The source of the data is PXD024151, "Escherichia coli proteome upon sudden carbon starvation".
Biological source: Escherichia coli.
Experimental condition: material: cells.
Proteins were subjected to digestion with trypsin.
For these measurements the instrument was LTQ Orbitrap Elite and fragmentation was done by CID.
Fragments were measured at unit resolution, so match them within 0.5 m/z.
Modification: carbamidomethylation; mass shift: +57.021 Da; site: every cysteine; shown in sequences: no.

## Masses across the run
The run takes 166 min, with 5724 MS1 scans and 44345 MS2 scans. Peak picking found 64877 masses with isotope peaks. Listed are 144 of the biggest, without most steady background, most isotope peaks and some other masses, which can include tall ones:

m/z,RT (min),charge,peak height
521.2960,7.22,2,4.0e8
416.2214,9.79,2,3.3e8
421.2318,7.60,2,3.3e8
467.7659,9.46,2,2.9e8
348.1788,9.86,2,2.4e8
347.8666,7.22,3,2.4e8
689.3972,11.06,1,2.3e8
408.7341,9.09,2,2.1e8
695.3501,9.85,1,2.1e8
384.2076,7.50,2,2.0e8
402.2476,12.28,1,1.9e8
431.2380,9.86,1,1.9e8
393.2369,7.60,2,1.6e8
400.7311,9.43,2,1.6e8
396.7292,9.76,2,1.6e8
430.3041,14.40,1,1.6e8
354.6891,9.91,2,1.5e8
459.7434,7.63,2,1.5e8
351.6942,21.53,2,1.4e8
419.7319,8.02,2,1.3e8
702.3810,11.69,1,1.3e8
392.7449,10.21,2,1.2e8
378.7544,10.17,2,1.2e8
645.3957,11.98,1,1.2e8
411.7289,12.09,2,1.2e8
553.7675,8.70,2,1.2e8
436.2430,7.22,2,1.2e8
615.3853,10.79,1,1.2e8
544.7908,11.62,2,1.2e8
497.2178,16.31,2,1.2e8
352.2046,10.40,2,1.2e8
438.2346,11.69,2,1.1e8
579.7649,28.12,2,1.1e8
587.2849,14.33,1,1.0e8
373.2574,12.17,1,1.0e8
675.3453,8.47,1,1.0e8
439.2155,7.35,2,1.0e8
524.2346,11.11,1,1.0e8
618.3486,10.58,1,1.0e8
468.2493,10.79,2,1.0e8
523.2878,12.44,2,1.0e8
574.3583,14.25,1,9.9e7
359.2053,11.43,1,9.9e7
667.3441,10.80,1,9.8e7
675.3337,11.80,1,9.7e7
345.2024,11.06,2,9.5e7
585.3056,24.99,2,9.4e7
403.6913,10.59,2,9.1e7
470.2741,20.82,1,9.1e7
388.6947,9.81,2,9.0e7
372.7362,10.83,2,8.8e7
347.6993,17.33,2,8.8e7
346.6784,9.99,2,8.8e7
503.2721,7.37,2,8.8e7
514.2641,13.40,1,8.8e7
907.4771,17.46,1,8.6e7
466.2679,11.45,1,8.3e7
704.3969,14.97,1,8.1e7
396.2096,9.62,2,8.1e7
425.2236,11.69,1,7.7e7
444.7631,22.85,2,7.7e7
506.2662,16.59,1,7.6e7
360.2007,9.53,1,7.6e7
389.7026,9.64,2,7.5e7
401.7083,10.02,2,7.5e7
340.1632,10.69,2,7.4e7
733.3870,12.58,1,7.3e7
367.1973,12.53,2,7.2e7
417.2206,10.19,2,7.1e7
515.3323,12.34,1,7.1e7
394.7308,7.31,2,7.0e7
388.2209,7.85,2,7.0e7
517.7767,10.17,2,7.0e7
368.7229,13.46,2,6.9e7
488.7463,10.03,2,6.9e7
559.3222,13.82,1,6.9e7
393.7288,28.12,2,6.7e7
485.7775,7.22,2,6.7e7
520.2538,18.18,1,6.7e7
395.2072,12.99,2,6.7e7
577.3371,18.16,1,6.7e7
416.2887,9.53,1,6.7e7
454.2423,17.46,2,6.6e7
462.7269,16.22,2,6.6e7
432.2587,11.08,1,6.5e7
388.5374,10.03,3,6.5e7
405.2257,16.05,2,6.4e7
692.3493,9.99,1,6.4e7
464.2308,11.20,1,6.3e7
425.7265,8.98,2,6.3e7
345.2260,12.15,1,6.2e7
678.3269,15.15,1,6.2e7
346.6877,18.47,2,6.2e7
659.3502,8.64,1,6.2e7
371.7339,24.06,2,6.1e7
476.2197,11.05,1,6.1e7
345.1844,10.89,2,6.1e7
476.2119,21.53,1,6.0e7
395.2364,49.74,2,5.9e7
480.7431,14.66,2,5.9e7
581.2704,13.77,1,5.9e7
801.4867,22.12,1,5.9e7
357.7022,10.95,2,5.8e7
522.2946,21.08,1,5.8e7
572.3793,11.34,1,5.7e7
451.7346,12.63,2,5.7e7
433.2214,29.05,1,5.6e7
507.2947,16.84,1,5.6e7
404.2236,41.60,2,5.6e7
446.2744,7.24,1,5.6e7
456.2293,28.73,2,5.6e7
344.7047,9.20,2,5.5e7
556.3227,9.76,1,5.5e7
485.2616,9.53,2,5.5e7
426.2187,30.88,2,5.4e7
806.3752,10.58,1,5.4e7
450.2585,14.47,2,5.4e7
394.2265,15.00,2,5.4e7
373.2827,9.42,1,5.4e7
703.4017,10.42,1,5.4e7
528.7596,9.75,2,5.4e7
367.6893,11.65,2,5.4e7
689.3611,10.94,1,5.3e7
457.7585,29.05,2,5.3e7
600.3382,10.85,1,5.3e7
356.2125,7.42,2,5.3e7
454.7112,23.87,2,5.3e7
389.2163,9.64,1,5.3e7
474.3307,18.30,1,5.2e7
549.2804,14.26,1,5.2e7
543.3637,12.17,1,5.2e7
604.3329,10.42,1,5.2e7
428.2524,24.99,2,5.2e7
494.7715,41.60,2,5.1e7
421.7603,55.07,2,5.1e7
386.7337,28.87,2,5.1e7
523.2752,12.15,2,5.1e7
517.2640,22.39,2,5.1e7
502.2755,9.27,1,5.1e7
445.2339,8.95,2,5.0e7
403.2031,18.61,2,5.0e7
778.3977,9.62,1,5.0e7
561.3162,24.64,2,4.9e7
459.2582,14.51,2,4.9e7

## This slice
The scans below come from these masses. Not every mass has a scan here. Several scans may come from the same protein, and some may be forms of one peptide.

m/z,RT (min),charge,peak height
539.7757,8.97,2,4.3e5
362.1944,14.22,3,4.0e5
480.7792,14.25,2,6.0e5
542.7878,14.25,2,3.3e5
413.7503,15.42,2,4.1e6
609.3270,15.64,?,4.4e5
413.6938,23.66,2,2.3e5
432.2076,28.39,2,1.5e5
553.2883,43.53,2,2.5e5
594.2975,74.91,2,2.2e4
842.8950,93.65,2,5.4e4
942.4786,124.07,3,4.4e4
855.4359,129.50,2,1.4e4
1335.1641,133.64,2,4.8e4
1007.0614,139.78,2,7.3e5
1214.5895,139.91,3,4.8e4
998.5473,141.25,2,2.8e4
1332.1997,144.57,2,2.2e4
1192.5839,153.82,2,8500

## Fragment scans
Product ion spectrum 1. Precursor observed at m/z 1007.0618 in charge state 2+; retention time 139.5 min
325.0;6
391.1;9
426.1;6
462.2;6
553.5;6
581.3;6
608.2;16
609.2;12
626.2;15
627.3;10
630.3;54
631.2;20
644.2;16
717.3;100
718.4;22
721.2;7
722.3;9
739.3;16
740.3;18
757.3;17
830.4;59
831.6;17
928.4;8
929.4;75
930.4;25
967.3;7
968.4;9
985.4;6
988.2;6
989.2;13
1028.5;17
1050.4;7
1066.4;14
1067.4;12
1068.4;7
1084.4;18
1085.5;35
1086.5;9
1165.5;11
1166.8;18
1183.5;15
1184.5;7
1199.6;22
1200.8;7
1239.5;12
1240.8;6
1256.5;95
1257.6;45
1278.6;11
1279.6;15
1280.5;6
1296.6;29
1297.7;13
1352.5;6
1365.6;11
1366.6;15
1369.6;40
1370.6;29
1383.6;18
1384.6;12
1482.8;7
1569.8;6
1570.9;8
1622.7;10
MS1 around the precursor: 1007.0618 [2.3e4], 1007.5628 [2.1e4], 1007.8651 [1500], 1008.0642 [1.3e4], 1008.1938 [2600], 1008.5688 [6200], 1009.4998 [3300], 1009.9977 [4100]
Ion assignments:
  391.1 y3
  462.2 y4
  630.3 y6
  717.3 y7
  830.4 y8
  929.4 y9
  1028.5 y10
  1085.5 y11
  1199.6 y12
  1256.5 y13
  1369.6 y14
  1482.8 y15
  1569.8 y16
  644.2 b6
  757.3 b7
  928.4 b9
  985.4 b10
  1084.4 b11
  1183.5 b12
  1296.6 b13
  1383.6 b14
  1622.7 b17
  1239.5 y13-NH3
  1352.5 y14-NH3
  325.0 b3-H2O
  426.1 b4-H2O
  626.2 b6-H2O
  739.3 b7-H2O
  740.3 b7-NH3
  967.3 b10-H2O
  968.4 b10-NH3
  1066.4 b11-H2O
  1165.5 b12-H2O
  1278.6 b13-H2O
  1279.6 b13-NH3
  1365.6 b14-H2O
  1366.6 b14-NH3
  631.2 y6 M+1
  718.4 y7 M+1
  930.4 y9 M+1
  1086.5 y11 M+1
  1184.5 b12 M+1
  1200.8 y12 M+1
  1257.6 y13 M+1
  1280.5 b13-NH3 M+1
  1297.7 b13 M+1
  1370.6 y14 M+1
  1384.6 b14 M+1
Suggested sequence: ENVTSIIGNGVVLSPAALMK - 99%
From: Adenylosuccinate synthetase (purA, P0A7D6)

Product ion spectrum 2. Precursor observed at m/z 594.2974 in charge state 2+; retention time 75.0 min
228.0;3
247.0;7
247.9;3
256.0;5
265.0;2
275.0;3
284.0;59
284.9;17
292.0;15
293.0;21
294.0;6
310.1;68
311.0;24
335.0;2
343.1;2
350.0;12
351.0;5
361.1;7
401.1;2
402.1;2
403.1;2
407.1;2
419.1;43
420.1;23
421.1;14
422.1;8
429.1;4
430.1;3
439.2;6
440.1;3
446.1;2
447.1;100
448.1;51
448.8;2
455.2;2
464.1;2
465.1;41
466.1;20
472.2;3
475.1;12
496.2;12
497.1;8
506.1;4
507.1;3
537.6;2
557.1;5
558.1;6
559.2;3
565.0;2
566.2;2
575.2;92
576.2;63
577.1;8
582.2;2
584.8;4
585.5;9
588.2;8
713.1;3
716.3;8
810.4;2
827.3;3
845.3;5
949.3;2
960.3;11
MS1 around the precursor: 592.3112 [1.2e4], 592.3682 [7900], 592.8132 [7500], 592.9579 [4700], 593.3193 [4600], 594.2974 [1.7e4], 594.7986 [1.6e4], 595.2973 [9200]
Ion assignments:
  361.1 y2
  475.1 y3
  588.2 y4
  716.3 y5
  845.3 y6
  960.3 y7
  228.0 b2
  472.2 b4
  713.1 b6
  585.5 prec-H2O(2+)
Suggested sequence: LNDEQLNWR - 90%
From: 2-succinylbenzoate--CoA ligase (menE, P37353)

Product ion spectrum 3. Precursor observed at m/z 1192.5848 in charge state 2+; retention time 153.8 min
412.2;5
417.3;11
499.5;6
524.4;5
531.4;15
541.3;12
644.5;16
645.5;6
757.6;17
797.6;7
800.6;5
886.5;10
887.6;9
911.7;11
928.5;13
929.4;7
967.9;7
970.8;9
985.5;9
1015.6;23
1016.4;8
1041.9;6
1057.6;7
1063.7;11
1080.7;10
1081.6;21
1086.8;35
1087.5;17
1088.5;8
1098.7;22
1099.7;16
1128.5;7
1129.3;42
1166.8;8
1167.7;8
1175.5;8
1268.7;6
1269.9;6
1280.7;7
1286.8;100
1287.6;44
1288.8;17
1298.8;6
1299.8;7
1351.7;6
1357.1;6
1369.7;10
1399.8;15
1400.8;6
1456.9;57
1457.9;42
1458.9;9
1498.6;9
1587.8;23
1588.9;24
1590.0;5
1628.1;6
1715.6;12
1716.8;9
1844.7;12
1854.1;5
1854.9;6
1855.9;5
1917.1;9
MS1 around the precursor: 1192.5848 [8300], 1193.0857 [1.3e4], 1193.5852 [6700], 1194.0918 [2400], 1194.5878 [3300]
Ion assignments:
  417.3 y4
  531.4 y5
  644.5 y6
  757.6 y7
  886.5 y8
  1015.6 y9
  1086.8 y10
  1286.8 y12
  1399.8 y13
  1456.9 y14
  1587.8 y15
  1844.7 y17
  797.6 b8
  928.5 b9
  985.5 b10
  1098.7 b11
  1298.8 b13
  1369.7 b14
  1498.6 b15
  1854.1 b18
  1268.7 y12-H2O
  1269.9 y12-NH3
  911.7 b9-NH3
  1081.6 b11-NH3
  1167.7 b12-H2O
  1280.7 b13-H2O
  1351.7 b14-H2O
  645.5 y6 M+1
  929.4 b9 M+1
  1016.4 y9 M+1
  1099.7 b11 M+1
  1299.8 b13 M+1
  1400.8 y13 M+1
  1457.9 y14 M+1
  1588.9 y15 M+1
  1854.9 b18 M+1
Suggested sequence: GAPQDAEQMGISLAEELLNNGAR - 99%
From: Porphobilinogen deaminase (hemC, Q8XAP3)

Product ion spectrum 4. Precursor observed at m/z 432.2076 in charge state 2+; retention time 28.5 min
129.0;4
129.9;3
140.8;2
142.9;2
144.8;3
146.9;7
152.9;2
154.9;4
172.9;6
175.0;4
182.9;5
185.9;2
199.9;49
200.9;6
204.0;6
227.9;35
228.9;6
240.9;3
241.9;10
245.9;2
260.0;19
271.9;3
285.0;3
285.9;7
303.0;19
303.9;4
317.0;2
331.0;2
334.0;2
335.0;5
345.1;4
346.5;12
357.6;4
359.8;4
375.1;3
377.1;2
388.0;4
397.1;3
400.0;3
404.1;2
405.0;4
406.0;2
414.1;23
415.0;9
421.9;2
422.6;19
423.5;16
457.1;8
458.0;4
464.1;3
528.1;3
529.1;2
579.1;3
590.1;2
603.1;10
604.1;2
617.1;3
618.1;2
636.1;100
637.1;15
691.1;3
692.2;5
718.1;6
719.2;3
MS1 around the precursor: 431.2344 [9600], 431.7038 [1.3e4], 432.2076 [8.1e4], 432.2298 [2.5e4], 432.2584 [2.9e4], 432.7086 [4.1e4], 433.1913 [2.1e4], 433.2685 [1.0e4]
Ion assignments:
  175.0 y1
  245.9 y2
  377.1 y3
  464.1 y4
  579.1 y5
  636.1 y6
  227.9 b2
  285.0 b3
  400.0 b4
  199.9 a2
  637.1 y6 M+1
Suggested sequence: NIGDSMAR - 99%
From: Prophage repressor CohE (cohE, P75974)

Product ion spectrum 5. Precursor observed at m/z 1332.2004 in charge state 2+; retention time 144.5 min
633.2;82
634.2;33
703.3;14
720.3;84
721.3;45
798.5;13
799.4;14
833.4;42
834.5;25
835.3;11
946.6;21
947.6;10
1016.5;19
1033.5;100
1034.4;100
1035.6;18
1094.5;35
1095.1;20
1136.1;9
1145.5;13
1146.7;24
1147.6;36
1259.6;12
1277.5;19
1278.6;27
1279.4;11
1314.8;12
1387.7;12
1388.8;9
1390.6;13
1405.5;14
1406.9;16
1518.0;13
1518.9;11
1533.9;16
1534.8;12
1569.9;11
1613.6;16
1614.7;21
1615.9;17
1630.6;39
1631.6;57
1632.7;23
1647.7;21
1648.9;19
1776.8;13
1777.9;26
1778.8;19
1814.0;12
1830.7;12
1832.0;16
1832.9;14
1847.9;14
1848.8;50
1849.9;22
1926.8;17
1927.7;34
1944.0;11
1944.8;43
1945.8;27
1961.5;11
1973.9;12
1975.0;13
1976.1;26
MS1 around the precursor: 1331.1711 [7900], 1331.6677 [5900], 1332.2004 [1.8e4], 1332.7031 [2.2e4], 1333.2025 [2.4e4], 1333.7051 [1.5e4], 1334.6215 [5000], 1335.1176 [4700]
Ion assignments:
  633.2 y5
  720.3 y6
  833.4 y7
  946.6 y8
  1033.5 y9
  1146.7 y10
  1277.5 y11
  1405.5 y12
  1533.9 y13
  1647.7 y14
  1776.8 y15
  1847.9 y16
  1094.5 y19(2+)
  703.3 b6
  1016.5 b9
  1630.6 b14
  1944.0 b17
  1259.6 y11-H2O
  1387.7 y12-H2O
  798.5 b7-H2O
  1613.6 b14-NH3
  1814.0 b16-NH3
  1926.8 b17-NH3
  1830.7 b16 or y16-NH3
  634.2 y5 M+1
  721.3 y6 M+1
  834.5 y7 M+1
  947.6 y8 M+1
  1388.8 y12-H2O M+1
  1534.8 y13 M+1
  1648.9 y14 M+1
Suggested sequence: VLYTPEIAENQQMISLLSPFQNK - 99%
From: Protein UshA (ushA, P07024)

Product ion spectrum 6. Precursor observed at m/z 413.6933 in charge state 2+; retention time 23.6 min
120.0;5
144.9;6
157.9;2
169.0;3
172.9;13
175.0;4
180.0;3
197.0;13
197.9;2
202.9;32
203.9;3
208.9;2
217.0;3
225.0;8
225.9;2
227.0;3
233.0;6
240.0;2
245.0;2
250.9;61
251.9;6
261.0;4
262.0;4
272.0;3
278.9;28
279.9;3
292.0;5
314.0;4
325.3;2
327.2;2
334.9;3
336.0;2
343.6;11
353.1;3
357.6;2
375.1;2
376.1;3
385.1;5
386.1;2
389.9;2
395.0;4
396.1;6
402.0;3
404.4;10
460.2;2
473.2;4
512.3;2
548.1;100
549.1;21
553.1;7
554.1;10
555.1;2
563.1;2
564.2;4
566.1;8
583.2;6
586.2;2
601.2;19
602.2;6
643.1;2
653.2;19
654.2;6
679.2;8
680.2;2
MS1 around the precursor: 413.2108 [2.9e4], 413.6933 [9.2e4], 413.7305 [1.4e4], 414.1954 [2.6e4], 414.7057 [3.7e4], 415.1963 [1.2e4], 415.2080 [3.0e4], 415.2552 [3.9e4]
Ion assignments:
  376.1 y4
  548.1 y6
  679.2 y7
  278.9 b2
  473.2 y5-H2O
  261.0 b2-H2O
  250.9 a2
  404.4 prec-H2O(2+)
  549.1 y6 M+1
Suggested sequence: FMGDGATK - 95%
From: Prophage repressor CohE (cohE, P75974)

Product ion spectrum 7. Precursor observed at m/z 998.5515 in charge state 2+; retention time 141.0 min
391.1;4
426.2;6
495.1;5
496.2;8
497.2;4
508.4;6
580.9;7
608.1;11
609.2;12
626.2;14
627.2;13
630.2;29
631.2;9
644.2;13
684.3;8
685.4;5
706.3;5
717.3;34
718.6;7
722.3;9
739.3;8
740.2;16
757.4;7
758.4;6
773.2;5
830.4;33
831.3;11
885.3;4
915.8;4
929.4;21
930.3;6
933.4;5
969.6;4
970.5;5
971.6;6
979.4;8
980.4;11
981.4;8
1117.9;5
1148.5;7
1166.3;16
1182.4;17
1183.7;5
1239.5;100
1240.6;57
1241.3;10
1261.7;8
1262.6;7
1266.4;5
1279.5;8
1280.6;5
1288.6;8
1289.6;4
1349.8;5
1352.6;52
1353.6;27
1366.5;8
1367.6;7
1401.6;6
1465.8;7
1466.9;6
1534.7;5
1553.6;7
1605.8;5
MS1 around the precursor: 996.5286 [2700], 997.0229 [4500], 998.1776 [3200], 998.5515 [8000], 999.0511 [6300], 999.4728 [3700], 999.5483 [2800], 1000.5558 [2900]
Compared with scan 1, the neutral mass is about 17.02 Da lighter. Recurring here: scan 1's b6, b7, y3, y6, y7, y8 and y9. Moved by the same mass: scan 1's b12 to 1166.3, b13 to 1279.5, b14 to 1366.5, b17 to 1605.8, y12 to 1182.4.
Ion assignments:
  391.1 y3
  630.2 y6
  717.3 y7
  830.4 y8
  929.4 y9
  1182.4 y12
  1239.5 y13
  1352.6 y14
  1465.8 y15
  644.2 b6
  757.4 b7
  1166.3 b12
  1279.5 b13
  1366.5 b14
  1605.8 b17
  426.2 b4-H2O
  626.2 b6-H2O
  739.3 b7-H2O
  740.2 b7-NH3
  1148.5 b12-H2O
  631.2 y6 M+1
  831.3 y8 M+1
  930.3 y9 M+1
  1240.6 y13 M+1
  1280.6 b13 M+1
  1353.6 y14 M+1
  1367.6 b14 M+1
  1466.9 y15 M+1
Suggested sequence: ENVTSIIGN(-nh3)GVVLSPAALMK - 70%; alternatively anything else - 30%
From: Adenylosuccinate synthetase (purA, P0A7D6), if the peptide is right

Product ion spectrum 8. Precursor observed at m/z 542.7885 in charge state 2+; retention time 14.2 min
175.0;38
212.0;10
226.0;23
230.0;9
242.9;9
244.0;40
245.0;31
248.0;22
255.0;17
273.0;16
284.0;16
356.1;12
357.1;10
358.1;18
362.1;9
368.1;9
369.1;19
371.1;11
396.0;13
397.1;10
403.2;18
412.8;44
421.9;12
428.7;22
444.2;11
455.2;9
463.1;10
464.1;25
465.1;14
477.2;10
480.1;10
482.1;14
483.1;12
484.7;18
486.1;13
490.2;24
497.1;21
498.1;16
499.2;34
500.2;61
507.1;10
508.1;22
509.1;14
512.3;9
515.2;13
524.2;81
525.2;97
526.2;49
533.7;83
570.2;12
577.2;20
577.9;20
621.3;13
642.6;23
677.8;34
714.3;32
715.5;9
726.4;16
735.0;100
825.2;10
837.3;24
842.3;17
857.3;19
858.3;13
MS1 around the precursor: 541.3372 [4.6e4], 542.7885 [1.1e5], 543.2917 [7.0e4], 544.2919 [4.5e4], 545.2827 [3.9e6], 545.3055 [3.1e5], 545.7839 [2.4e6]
Ion assignments:
  248.0 y2
  464.1 y4
  577.2 y5
  714.3 y6
  842.3 y7
  486.1 y8(2+)
  242.9 b2
  371.1 b3
  508.1 b4
  621.3 b5
  837.3 b7
  230.0 y2-H2O
  490.2 b4-H2O
  533.7 prec-H2O(2+)
  715.5 y6 M+1
Suggested sequence: IEQHLSETK - 95%; alternatively IEQHISETK - 5%
From: Protein YciE (yciE, P21363)

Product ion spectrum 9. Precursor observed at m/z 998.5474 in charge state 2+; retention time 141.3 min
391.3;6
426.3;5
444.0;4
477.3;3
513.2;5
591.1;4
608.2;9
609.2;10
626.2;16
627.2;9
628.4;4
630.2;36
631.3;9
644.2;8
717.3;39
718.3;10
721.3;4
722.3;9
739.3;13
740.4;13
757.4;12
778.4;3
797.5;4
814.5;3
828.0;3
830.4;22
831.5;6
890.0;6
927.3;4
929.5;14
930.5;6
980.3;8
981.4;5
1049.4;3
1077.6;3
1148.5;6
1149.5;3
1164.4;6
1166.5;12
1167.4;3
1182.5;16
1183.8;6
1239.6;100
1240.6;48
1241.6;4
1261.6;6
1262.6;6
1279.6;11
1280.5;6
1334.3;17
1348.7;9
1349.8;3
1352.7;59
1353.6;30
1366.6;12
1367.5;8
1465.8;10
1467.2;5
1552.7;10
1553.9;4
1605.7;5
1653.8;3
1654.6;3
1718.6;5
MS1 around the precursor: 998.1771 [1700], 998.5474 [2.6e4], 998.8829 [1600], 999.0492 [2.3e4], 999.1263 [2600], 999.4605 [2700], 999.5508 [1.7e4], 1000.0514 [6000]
Relative to scan 1, this peptide measures about 17.03 Da lighter. Shared peaks include that scan's b6, b7, y3, y6, y7, y8 and y9. Shifted by that mass: that scan's b12 to 1166.5, b13 to 1279.6, b14 to 1366.6, b17 to 1605.7, y12 to 1182.5.
Ion assignments:
  391.3 y3
  630.2 y6
  717.3 y7
  830.4 y8
  929.5 y9
  1182.5 y12
  1239.6 y13
  1352.7 y14
  1465.8 y15
  1552.7 y16
  1653.8 y17
  444.0 b4
  644.2 b6
  757.4 b7
  814.5 b8
  1166.5 b12
  1279.6 b13
  1366.6 b14
  1605.7 b17
  426.3 b4-H2O
  513.2 b5-H2O
  626.2 b6-H2O
  739.3 b7-H2O
  797.5 b8-NH3
  1049.4 b11-H2O
  1148.5 b12-H2O
  1261.6 b13-H2O
  1348.7 b14-H2O
  631.3 y6 M+1
  718.3 y7 M+1
  831.5 y8 M+1
  930.5 y9 M+1
  1167.4 b12 M+1
  1240.6 y13 M+1
  1280.5 b13 M+1
  1349.8 b14-H2O M+1
  1353.6 y14 M+1
  1367.5 b14 M+1
  1553.9 y16 M+1
Suggested sequence: ENVTSIIGN(-nh3)GVVLSPAALMK - 70%; alternatively anything else - 30%
From: Adenylosuccinate synthetase (purA, P0A7D6), if the peptide is right

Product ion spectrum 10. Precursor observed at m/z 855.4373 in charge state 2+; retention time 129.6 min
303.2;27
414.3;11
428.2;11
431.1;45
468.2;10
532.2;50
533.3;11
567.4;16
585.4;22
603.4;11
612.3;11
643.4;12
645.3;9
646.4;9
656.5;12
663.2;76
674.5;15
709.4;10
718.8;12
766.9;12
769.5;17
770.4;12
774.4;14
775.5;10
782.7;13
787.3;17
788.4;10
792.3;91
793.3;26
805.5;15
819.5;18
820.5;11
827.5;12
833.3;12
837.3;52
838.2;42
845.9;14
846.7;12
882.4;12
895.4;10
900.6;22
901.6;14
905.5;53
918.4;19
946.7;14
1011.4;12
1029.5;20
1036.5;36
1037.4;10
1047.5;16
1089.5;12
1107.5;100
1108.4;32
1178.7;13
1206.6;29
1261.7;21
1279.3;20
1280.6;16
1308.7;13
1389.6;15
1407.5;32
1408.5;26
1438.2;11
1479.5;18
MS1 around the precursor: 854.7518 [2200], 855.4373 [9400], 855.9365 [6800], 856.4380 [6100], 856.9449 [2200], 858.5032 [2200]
Ion assignments:
  303.2 y3
  431.1 y4
  532.2 y5
  663.2 y6
  792.3 y7
  905.5 y8
  1036.5 y9
  1107.5 y10
  1206.6 y11
  603.4 b6
  674.5 b7
  805.5 b8
  918.4 b9
  1047.5 b10
  1178.7 b11
  1407.5 b13
  1089.5 y10-H2O
  585.4 b6-H2O
  787.3 b8-H2O
  1029.5 b10-H2O
  1389.6 b13-H2O
  533.3 y5 M+1
  788.4 b8-H2O M+1
  793.3 y7 M+1
  1037.4 y9 M+1
  1108.4 y10 M+1
Suggested sequence: TSITTVAMLEMTQAGR - 99%
From: Uncharacterized protein YjaG (yjaG, P32680)

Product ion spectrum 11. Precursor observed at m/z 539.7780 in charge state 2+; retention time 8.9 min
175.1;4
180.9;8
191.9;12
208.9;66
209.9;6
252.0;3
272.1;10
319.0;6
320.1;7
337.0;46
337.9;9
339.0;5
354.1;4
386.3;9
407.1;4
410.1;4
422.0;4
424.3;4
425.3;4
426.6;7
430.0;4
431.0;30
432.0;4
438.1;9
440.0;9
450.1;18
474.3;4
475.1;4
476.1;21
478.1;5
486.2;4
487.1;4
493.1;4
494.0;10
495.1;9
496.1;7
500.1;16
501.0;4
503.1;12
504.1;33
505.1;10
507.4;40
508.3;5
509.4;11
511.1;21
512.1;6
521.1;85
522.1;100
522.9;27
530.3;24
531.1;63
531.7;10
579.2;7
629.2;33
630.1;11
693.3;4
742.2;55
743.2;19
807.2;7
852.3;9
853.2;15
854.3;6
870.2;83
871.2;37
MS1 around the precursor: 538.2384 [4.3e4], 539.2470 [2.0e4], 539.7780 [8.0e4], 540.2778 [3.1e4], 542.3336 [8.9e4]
Ion assignments:
  175.1 y1
  272.1 y2
  500.1 y4
  629.2 y5
  742.2 y6
  870.2 y7
  504.1 y8(2+)
  208.9 b2
  337.0 b3
  450.1 b4
  579.2 b5
  807.2 b7
  852.3 y7-H2O
  853.2 y7-NH3
  319.0 b3-H2O
  320.1 b3-NH3
  180.9 a2
  531.1 prec-H2O(2+)
  501.0 y4 M+1
  630.1 y5 M+1
  743.2 y6 M+1
  854.3 y7-NH3 M+1
  871.2 y7 M+1
Suggested sequence: AHQIENNPR - 99%
From: Pyridoxine/pyridoxamine 5'-phosphate oxidase (pdxH, P0AFI7)

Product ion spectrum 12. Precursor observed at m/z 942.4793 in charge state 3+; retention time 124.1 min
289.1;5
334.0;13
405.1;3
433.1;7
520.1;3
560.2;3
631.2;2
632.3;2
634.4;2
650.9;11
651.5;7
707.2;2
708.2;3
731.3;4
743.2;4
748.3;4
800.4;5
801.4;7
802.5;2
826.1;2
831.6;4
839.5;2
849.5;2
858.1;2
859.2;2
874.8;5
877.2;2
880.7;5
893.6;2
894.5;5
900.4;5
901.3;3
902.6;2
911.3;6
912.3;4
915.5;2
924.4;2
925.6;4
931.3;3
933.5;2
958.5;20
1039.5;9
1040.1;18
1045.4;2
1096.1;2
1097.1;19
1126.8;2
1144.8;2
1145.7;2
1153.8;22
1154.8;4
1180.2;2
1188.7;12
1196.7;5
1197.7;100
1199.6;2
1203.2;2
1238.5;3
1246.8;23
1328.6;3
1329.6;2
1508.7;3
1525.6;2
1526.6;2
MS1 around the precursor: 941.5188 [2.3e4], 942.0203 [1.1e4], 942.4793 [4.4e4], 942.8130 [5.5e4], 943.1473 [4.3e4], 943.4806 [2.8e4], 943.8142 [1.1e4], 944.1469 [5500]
Ion assignments:
  650.9 y13(2+)
  800.4 y16(2+)
  900.4 y18(2+)
  958.5 y19(2+)
  1039.5 y20(2+)
  1153.8 y22(2+)
  1246.8 y24(2+)
  334.0 b3
  433.1 b4
  520.1 b5
  748.3 b7
  911.3 b8
  1525.6 b14
  912.3 b8 M+1
  1526.6 b14 M+1
Suggested sequence: DAFVSNNYDSLDALPAGSIVGTSSLRR - 90%
From: Porphobilinogen deaminase (hemC, Q8XAP3)

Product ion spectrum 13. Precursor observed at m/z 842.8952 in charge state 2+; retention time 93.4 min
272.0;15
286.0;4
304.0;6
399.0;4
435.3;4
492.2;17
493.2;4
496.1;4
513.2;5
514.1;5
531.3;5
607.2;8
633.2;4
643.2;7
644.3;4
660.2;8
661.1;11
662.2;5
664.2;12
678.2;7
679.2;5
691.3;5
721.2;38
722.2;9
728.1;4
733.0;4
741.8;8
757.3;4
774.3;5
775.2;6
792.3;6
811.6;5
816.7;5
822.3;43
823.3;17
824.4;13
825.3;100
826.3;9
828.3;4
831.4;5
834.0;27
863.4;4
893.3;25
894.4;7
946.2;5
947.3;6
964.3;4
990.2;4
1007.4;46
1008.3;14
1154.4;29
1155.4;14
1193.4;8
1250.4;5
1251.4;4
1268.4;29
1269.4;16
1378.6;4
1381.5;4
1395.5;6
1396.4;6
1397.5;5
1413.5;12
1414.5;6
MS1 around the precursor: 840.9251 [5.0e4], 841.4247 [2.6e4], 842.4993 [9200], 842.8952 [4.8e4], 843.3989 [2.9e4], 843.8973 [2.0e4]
Ion assignments:
  272.0 y2
  435.3 y3
  492.2 y4
  607.2 y5
  664.2 y6
  721.2 y7
  822.3 y8
  893.3 y9
  1007.4 y10
  1154.4 y11
  1268.4 y12
  1381.5 y13
  691.3 y13(2+)
  741.8 y14(2+)
  304.0 b3
  531.3 b5
  678.2 b6
  792.3 b7
  863.4 b8
  964.3 b9
  1193.4 b12
  1413.5 b14
  286.0 b3-H2O
  513.2 b5-H2O
  660.2 b6-H2O
  661.1 b6-NH3
  774.3 b7-H2O
  775.2 b7-NH3
  947.3 b9-NH3
  1395.5 b14-H2O
  1396.4 b14-NH3
  834.0 prec-H2O(2+)
  493.2 y4 M+1
  662.2 b6-NH3 M+1
  722.2 y7 M+1
  823.3 y8 M+1
  894.4 y9 M+1
  1008.3 y10 M+1
  1155.4 y11 M+1
  1269.4 y12 M+1
  1397.5 b14-NH3 M+1
  1414.5 b14 M+1
Suggested sequence: MATLNFNATGGDGYPR - 99%
From: Protein UshA (ushA, P07024)

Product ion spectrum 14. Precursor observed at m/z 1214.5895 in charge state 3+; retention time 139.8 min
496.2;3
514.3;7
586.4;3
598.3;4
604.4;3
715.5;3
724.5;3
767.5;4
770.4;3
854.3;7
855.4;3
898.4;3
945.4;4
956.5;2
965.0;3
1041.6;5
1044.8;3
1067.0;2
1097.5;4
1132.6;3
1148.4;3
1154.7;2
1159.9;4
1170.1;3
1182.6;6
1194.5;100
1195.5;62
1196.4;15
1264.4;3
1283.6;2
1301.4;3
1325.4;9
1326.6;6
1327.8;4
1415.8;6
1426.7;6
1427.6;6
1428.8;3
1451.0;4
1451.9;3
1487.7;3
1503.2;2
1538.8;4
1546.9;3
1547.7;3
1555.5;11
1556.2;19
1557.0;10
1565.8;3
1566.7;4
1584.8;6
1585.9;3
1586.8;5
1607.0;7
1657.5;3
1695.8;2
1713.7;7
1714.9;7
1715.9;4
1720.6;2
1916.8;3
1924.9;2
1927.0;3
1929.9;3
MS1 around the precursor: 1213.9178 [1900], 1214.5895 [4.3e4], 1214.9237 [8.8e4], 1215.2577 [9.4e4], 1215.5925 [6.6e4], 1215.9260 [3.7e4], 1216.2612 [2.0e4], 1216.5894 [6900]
Ion assignments:
  854.3 y8
  1097.5 y10
  1194.5 y11
  1325.4 y12
  1426.7 y13
  1555.5 y14
  965.0 y17(2+)
  1556.2 y28(2+)
  1584.8 b15
  1713.7 b16
  1566.7 b15-H2O
  1695.8 b16-H2O
  855.4 y8 M+1
  1195.5 y11 M+1
  1427.6 y13 M+1
  1585.9 b15 M+1
  1714.9 b16 M+1
Suggested sequence: EVTTTPLAADDWKGVEPIYETMPGWSESTFGVK - 90%
From: Adenylosuccinate synthetase (purA, P0A7D6)

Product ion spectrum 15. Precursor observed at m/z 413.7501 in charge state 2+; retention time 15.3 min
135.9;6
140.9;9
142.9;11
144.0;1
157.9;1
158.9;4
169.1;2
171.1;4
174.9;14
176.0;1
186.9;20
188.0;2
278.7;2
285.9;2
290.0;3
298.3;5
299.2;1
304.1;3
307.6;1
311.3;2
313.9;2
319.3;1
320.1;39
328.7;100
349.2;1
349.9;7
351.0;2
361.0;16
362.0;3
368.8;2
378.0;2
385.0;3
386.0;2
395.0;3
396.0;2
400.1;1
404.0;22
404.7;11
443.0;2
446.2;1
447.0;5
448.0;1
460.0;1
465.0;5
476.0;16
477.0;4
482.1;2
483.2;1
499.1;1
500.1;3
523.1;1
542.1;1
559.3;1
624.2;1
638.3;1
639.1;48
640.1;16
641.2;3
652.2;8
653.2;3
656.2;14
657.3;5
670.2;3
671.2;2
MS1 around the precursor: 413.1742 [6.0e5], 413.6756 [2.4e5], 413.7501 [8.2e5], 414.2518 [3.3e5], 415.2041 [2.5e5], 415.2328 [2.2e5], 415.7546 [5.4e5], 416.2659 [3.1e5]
Ion assignments:
  174.9 y1
  304.1 y2
  656.2 y5
  328.7 y5(2+)
  171.1 b2
  652.2 b6
  142.9 a2
  404.7 prec-H2O(2+)
  653.2 b6 M+1
  657.3 y5 M+1
Suggested sequence: GIPVRER - 99%
From: Adenylosuccinate synthetase (purA, P0A7D6)

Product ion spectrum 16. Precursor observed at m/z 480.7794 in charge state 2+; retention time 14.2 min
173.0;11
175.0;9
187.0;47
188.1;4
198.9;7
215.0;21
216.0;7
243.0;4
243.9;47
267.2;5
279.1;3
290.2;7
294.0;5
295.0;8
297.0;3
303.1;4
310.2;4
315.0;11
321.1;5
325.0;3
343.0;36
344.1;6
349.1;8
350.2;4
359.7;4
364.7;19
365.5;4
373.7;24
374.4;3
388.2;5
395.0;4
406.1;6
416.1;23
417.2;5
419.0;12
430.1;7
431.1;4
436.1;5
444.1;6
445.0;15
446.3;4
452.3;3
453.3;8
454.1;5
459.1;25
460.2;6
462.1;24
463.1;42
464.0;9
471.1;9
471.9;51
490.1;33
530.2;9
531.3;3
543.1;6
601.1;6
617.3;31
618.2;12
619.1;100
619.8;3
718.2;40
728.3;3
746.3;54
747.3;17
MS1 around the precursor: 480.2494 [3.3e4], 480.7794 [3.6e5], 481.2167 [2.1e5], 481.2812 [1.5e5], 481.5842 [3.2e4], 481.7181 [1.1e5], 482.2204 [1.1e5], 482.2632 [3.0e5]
Ion assignments:
  175.0 y1
  303.1 y2
  459.1 y4
  530.2 y5
  617.3 y6
  746.3 y7
  373.7 y7(2+)
  215.0 b2
  344.1 b3
  431.1 b4
  728.3 y7-H2O
  364.7 y7-H2O(2+)
  187.0 a2
  471.9 prec-H2O(2+)
  460.2 y4 M+1
  531.3 y5 M+1
  618.2 y6 M+1
  747.3 y7 M+1
Suggested sequence: TLESAGVKR - 99%
From: Pyruvate dehydrogenase [ubiquinone] (poxB, P07003)

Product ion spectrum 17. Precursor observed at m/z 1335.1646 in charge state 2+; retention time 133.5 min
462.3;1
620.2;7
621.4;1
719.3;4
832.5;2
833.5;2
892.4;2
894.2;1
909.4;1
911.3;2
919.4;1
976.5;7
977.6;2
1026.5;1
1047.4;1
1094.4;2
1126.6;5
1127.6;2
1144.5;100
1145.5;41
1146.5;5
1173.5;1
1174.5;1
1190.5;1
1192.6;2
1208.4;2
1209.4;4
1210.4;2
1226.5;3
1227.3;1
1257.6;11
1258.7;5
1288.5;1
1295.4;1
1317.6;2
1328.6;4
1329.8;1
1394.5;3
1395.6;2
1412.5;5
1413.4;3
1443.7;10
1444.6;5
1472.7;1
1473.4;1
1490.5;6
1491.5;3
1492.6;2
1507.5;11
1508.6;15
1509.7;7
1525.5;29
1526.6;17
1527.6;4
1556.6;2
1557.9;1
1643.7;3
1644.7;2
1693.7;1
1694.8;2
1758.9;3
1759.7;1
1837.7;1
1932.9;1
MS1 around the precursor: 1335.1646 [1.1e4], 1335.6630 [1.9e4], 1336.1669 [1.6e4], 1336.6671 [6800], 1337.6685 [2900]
Ion assignments:
  620.2 y6
  719.3 y7
  919.4 y9
  976.5 y10
  1047.4 y11
  1144.5 y12
  1257.6 y13
  1328.6 y14
  1443.7 y15
  1643.7 y17
  1758.9 y18
  911.3 b8
  1226.5 b11
  1412.5 b13
  1525.5 b14
  1837.7 b18
  1126.6 y12-H2O
  894.2 b8-NH3
  1209.4 b11-NH3
  1394.5 b13-H2O
  1507.5 b14-H2O
  1508.6 b14-NH3
  621.4 y6 M+1
  977.6 y10 M+1
  1145.5 y12 M+1
  1210.4 b11-NH3 M+1
  1227.3 b11 M+1
  1258.7 y13 M+1
  1395.6 b13-H2O M+1
  1413.4 b13 M+1
  1444.6 y15 M+1
  1509.7 b14-NH3 M+1
  1526.6 b14 M+1
  1644.7 y17 M+1
  1759.7 y18 M+1
Suggested sequence: DAFVSNNYDSLDALPAGSIVGTSSLR - 99%
From: Porphobilinogen deaminase (hemC, Q8XAP3)

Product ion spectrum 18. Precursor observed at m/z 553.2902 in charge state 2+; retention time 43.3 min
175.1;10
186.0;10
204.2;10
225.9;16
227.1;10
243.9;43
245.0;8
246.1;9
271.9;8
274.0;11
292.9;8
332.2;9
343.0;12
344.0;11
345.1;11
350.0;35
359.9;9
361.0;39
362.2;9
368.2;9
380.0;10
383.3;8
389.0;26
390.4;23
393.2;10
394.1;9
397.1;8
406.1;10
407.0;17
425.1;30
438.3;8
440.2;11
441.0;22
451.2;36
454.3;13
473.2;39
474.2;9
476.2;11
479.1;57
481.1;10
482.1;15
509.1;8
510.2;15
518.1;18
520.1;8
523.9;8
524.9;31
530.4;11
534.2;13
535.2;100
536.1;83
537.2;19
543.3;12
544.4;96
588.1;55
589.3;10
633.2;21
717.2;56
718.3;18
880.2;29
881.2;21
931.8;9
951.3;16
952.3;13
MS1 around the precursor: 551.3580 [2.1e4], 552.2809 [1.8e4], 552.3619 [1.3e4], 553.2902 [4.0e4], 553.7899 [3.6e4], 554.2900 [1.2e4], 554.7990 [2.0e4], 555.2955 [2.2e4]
Ion assignments:
  175.1 y1
  246.1 y2
  345.1 y3
  473.2 y4
  588.1 y5
  717.2 y6
  880.2 y7
  951.3 y8
  476.2 y8(2+)
  524.9 y9(2+)
  225.9 b3
  389.0 b4
  518.1 b5
  633.2 b6
  361.0 a4
  544.4 prec-H2O(2+)
  474.2 y4 M+1
  589.3 y5 M+1
  718.3 y6 M+1
  881.2 y7 M+1
  952.3 y8 M+1
Suggested sequence: GPAYEDKVAR - 99%
From: Adenylosuccinate synthetase (purA, P0A7D6)

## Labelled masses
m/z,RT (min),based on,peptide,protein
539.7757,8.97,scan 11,AHQIENNPR,pdxH
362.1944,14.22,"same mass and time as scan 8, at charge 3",IEQHLSETK,yciE
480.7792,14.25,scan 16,TLESAGVKR,poxB
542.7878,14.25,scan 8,IEQHLSETK,yciE
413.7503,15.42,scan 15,GIPVRER,purA
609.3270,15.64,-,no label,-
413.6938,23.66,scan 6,FMGDGATK,cohE
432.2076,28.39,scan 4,NIGDSMAR,cohE
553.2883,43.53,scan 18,GPAYEDKVAR,purA
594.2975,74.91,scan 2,LNDEQLNWR,menE
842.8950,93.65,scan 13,MATLNFNATGGDGYPR,ushA
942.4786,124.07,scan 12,DAFVSNNYDSLDALPAGSIVGTSSLRR,hemC
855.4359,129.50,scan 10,TSITTVAMLEMTQAGR,yjaG
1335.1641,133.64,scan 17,DAFVSNNYDSLDALPAGSIVGTSSLR,hemC
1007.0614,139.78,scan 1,ENVTSIIGNGVVLSPAALMK,purA
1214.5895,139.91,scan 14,EVTTTPLAADDWKGVEPIYETMPGWSESTFGVK,purA
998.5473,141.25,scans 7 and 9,ENVTSIIGN(-nh3)GVVLSPAALMK (uncertain),"purA, if the peptide is right"
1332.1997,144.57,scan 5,VLYTPEIAENQQMISLLSPFQNK,ushA
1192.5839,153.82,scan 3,GAPQDAEQMGISLAEELLNNGAR,hemC

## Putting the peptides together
- Scans 1, 14, 15 and 18: 4 peptides of Adenylosuccinate synthetase (purA, P0A7D6). These scans cover residues 63-82, 91-97, 135-144 and 355-387 of its 432 residues. Scans 7 and 9 may belong here too.
- Scans 3, 12 and 17: 3 peptides of Porphobilinogen deaminase (hemC, Q8XAP3). These scans cover residues 106-132 and 278-300 of its 313 residues.
- Scans 4 and 6: 2 peptides of Prophage repressor CohE (cohE, P75974). These scans cover residues 39-54 of its 224 residues.
- Scans 5 and 13: 2 peptides of Protein UshA (ushA, P07024). These scans cover residues 333-355 and 493-508 of its 550 residues.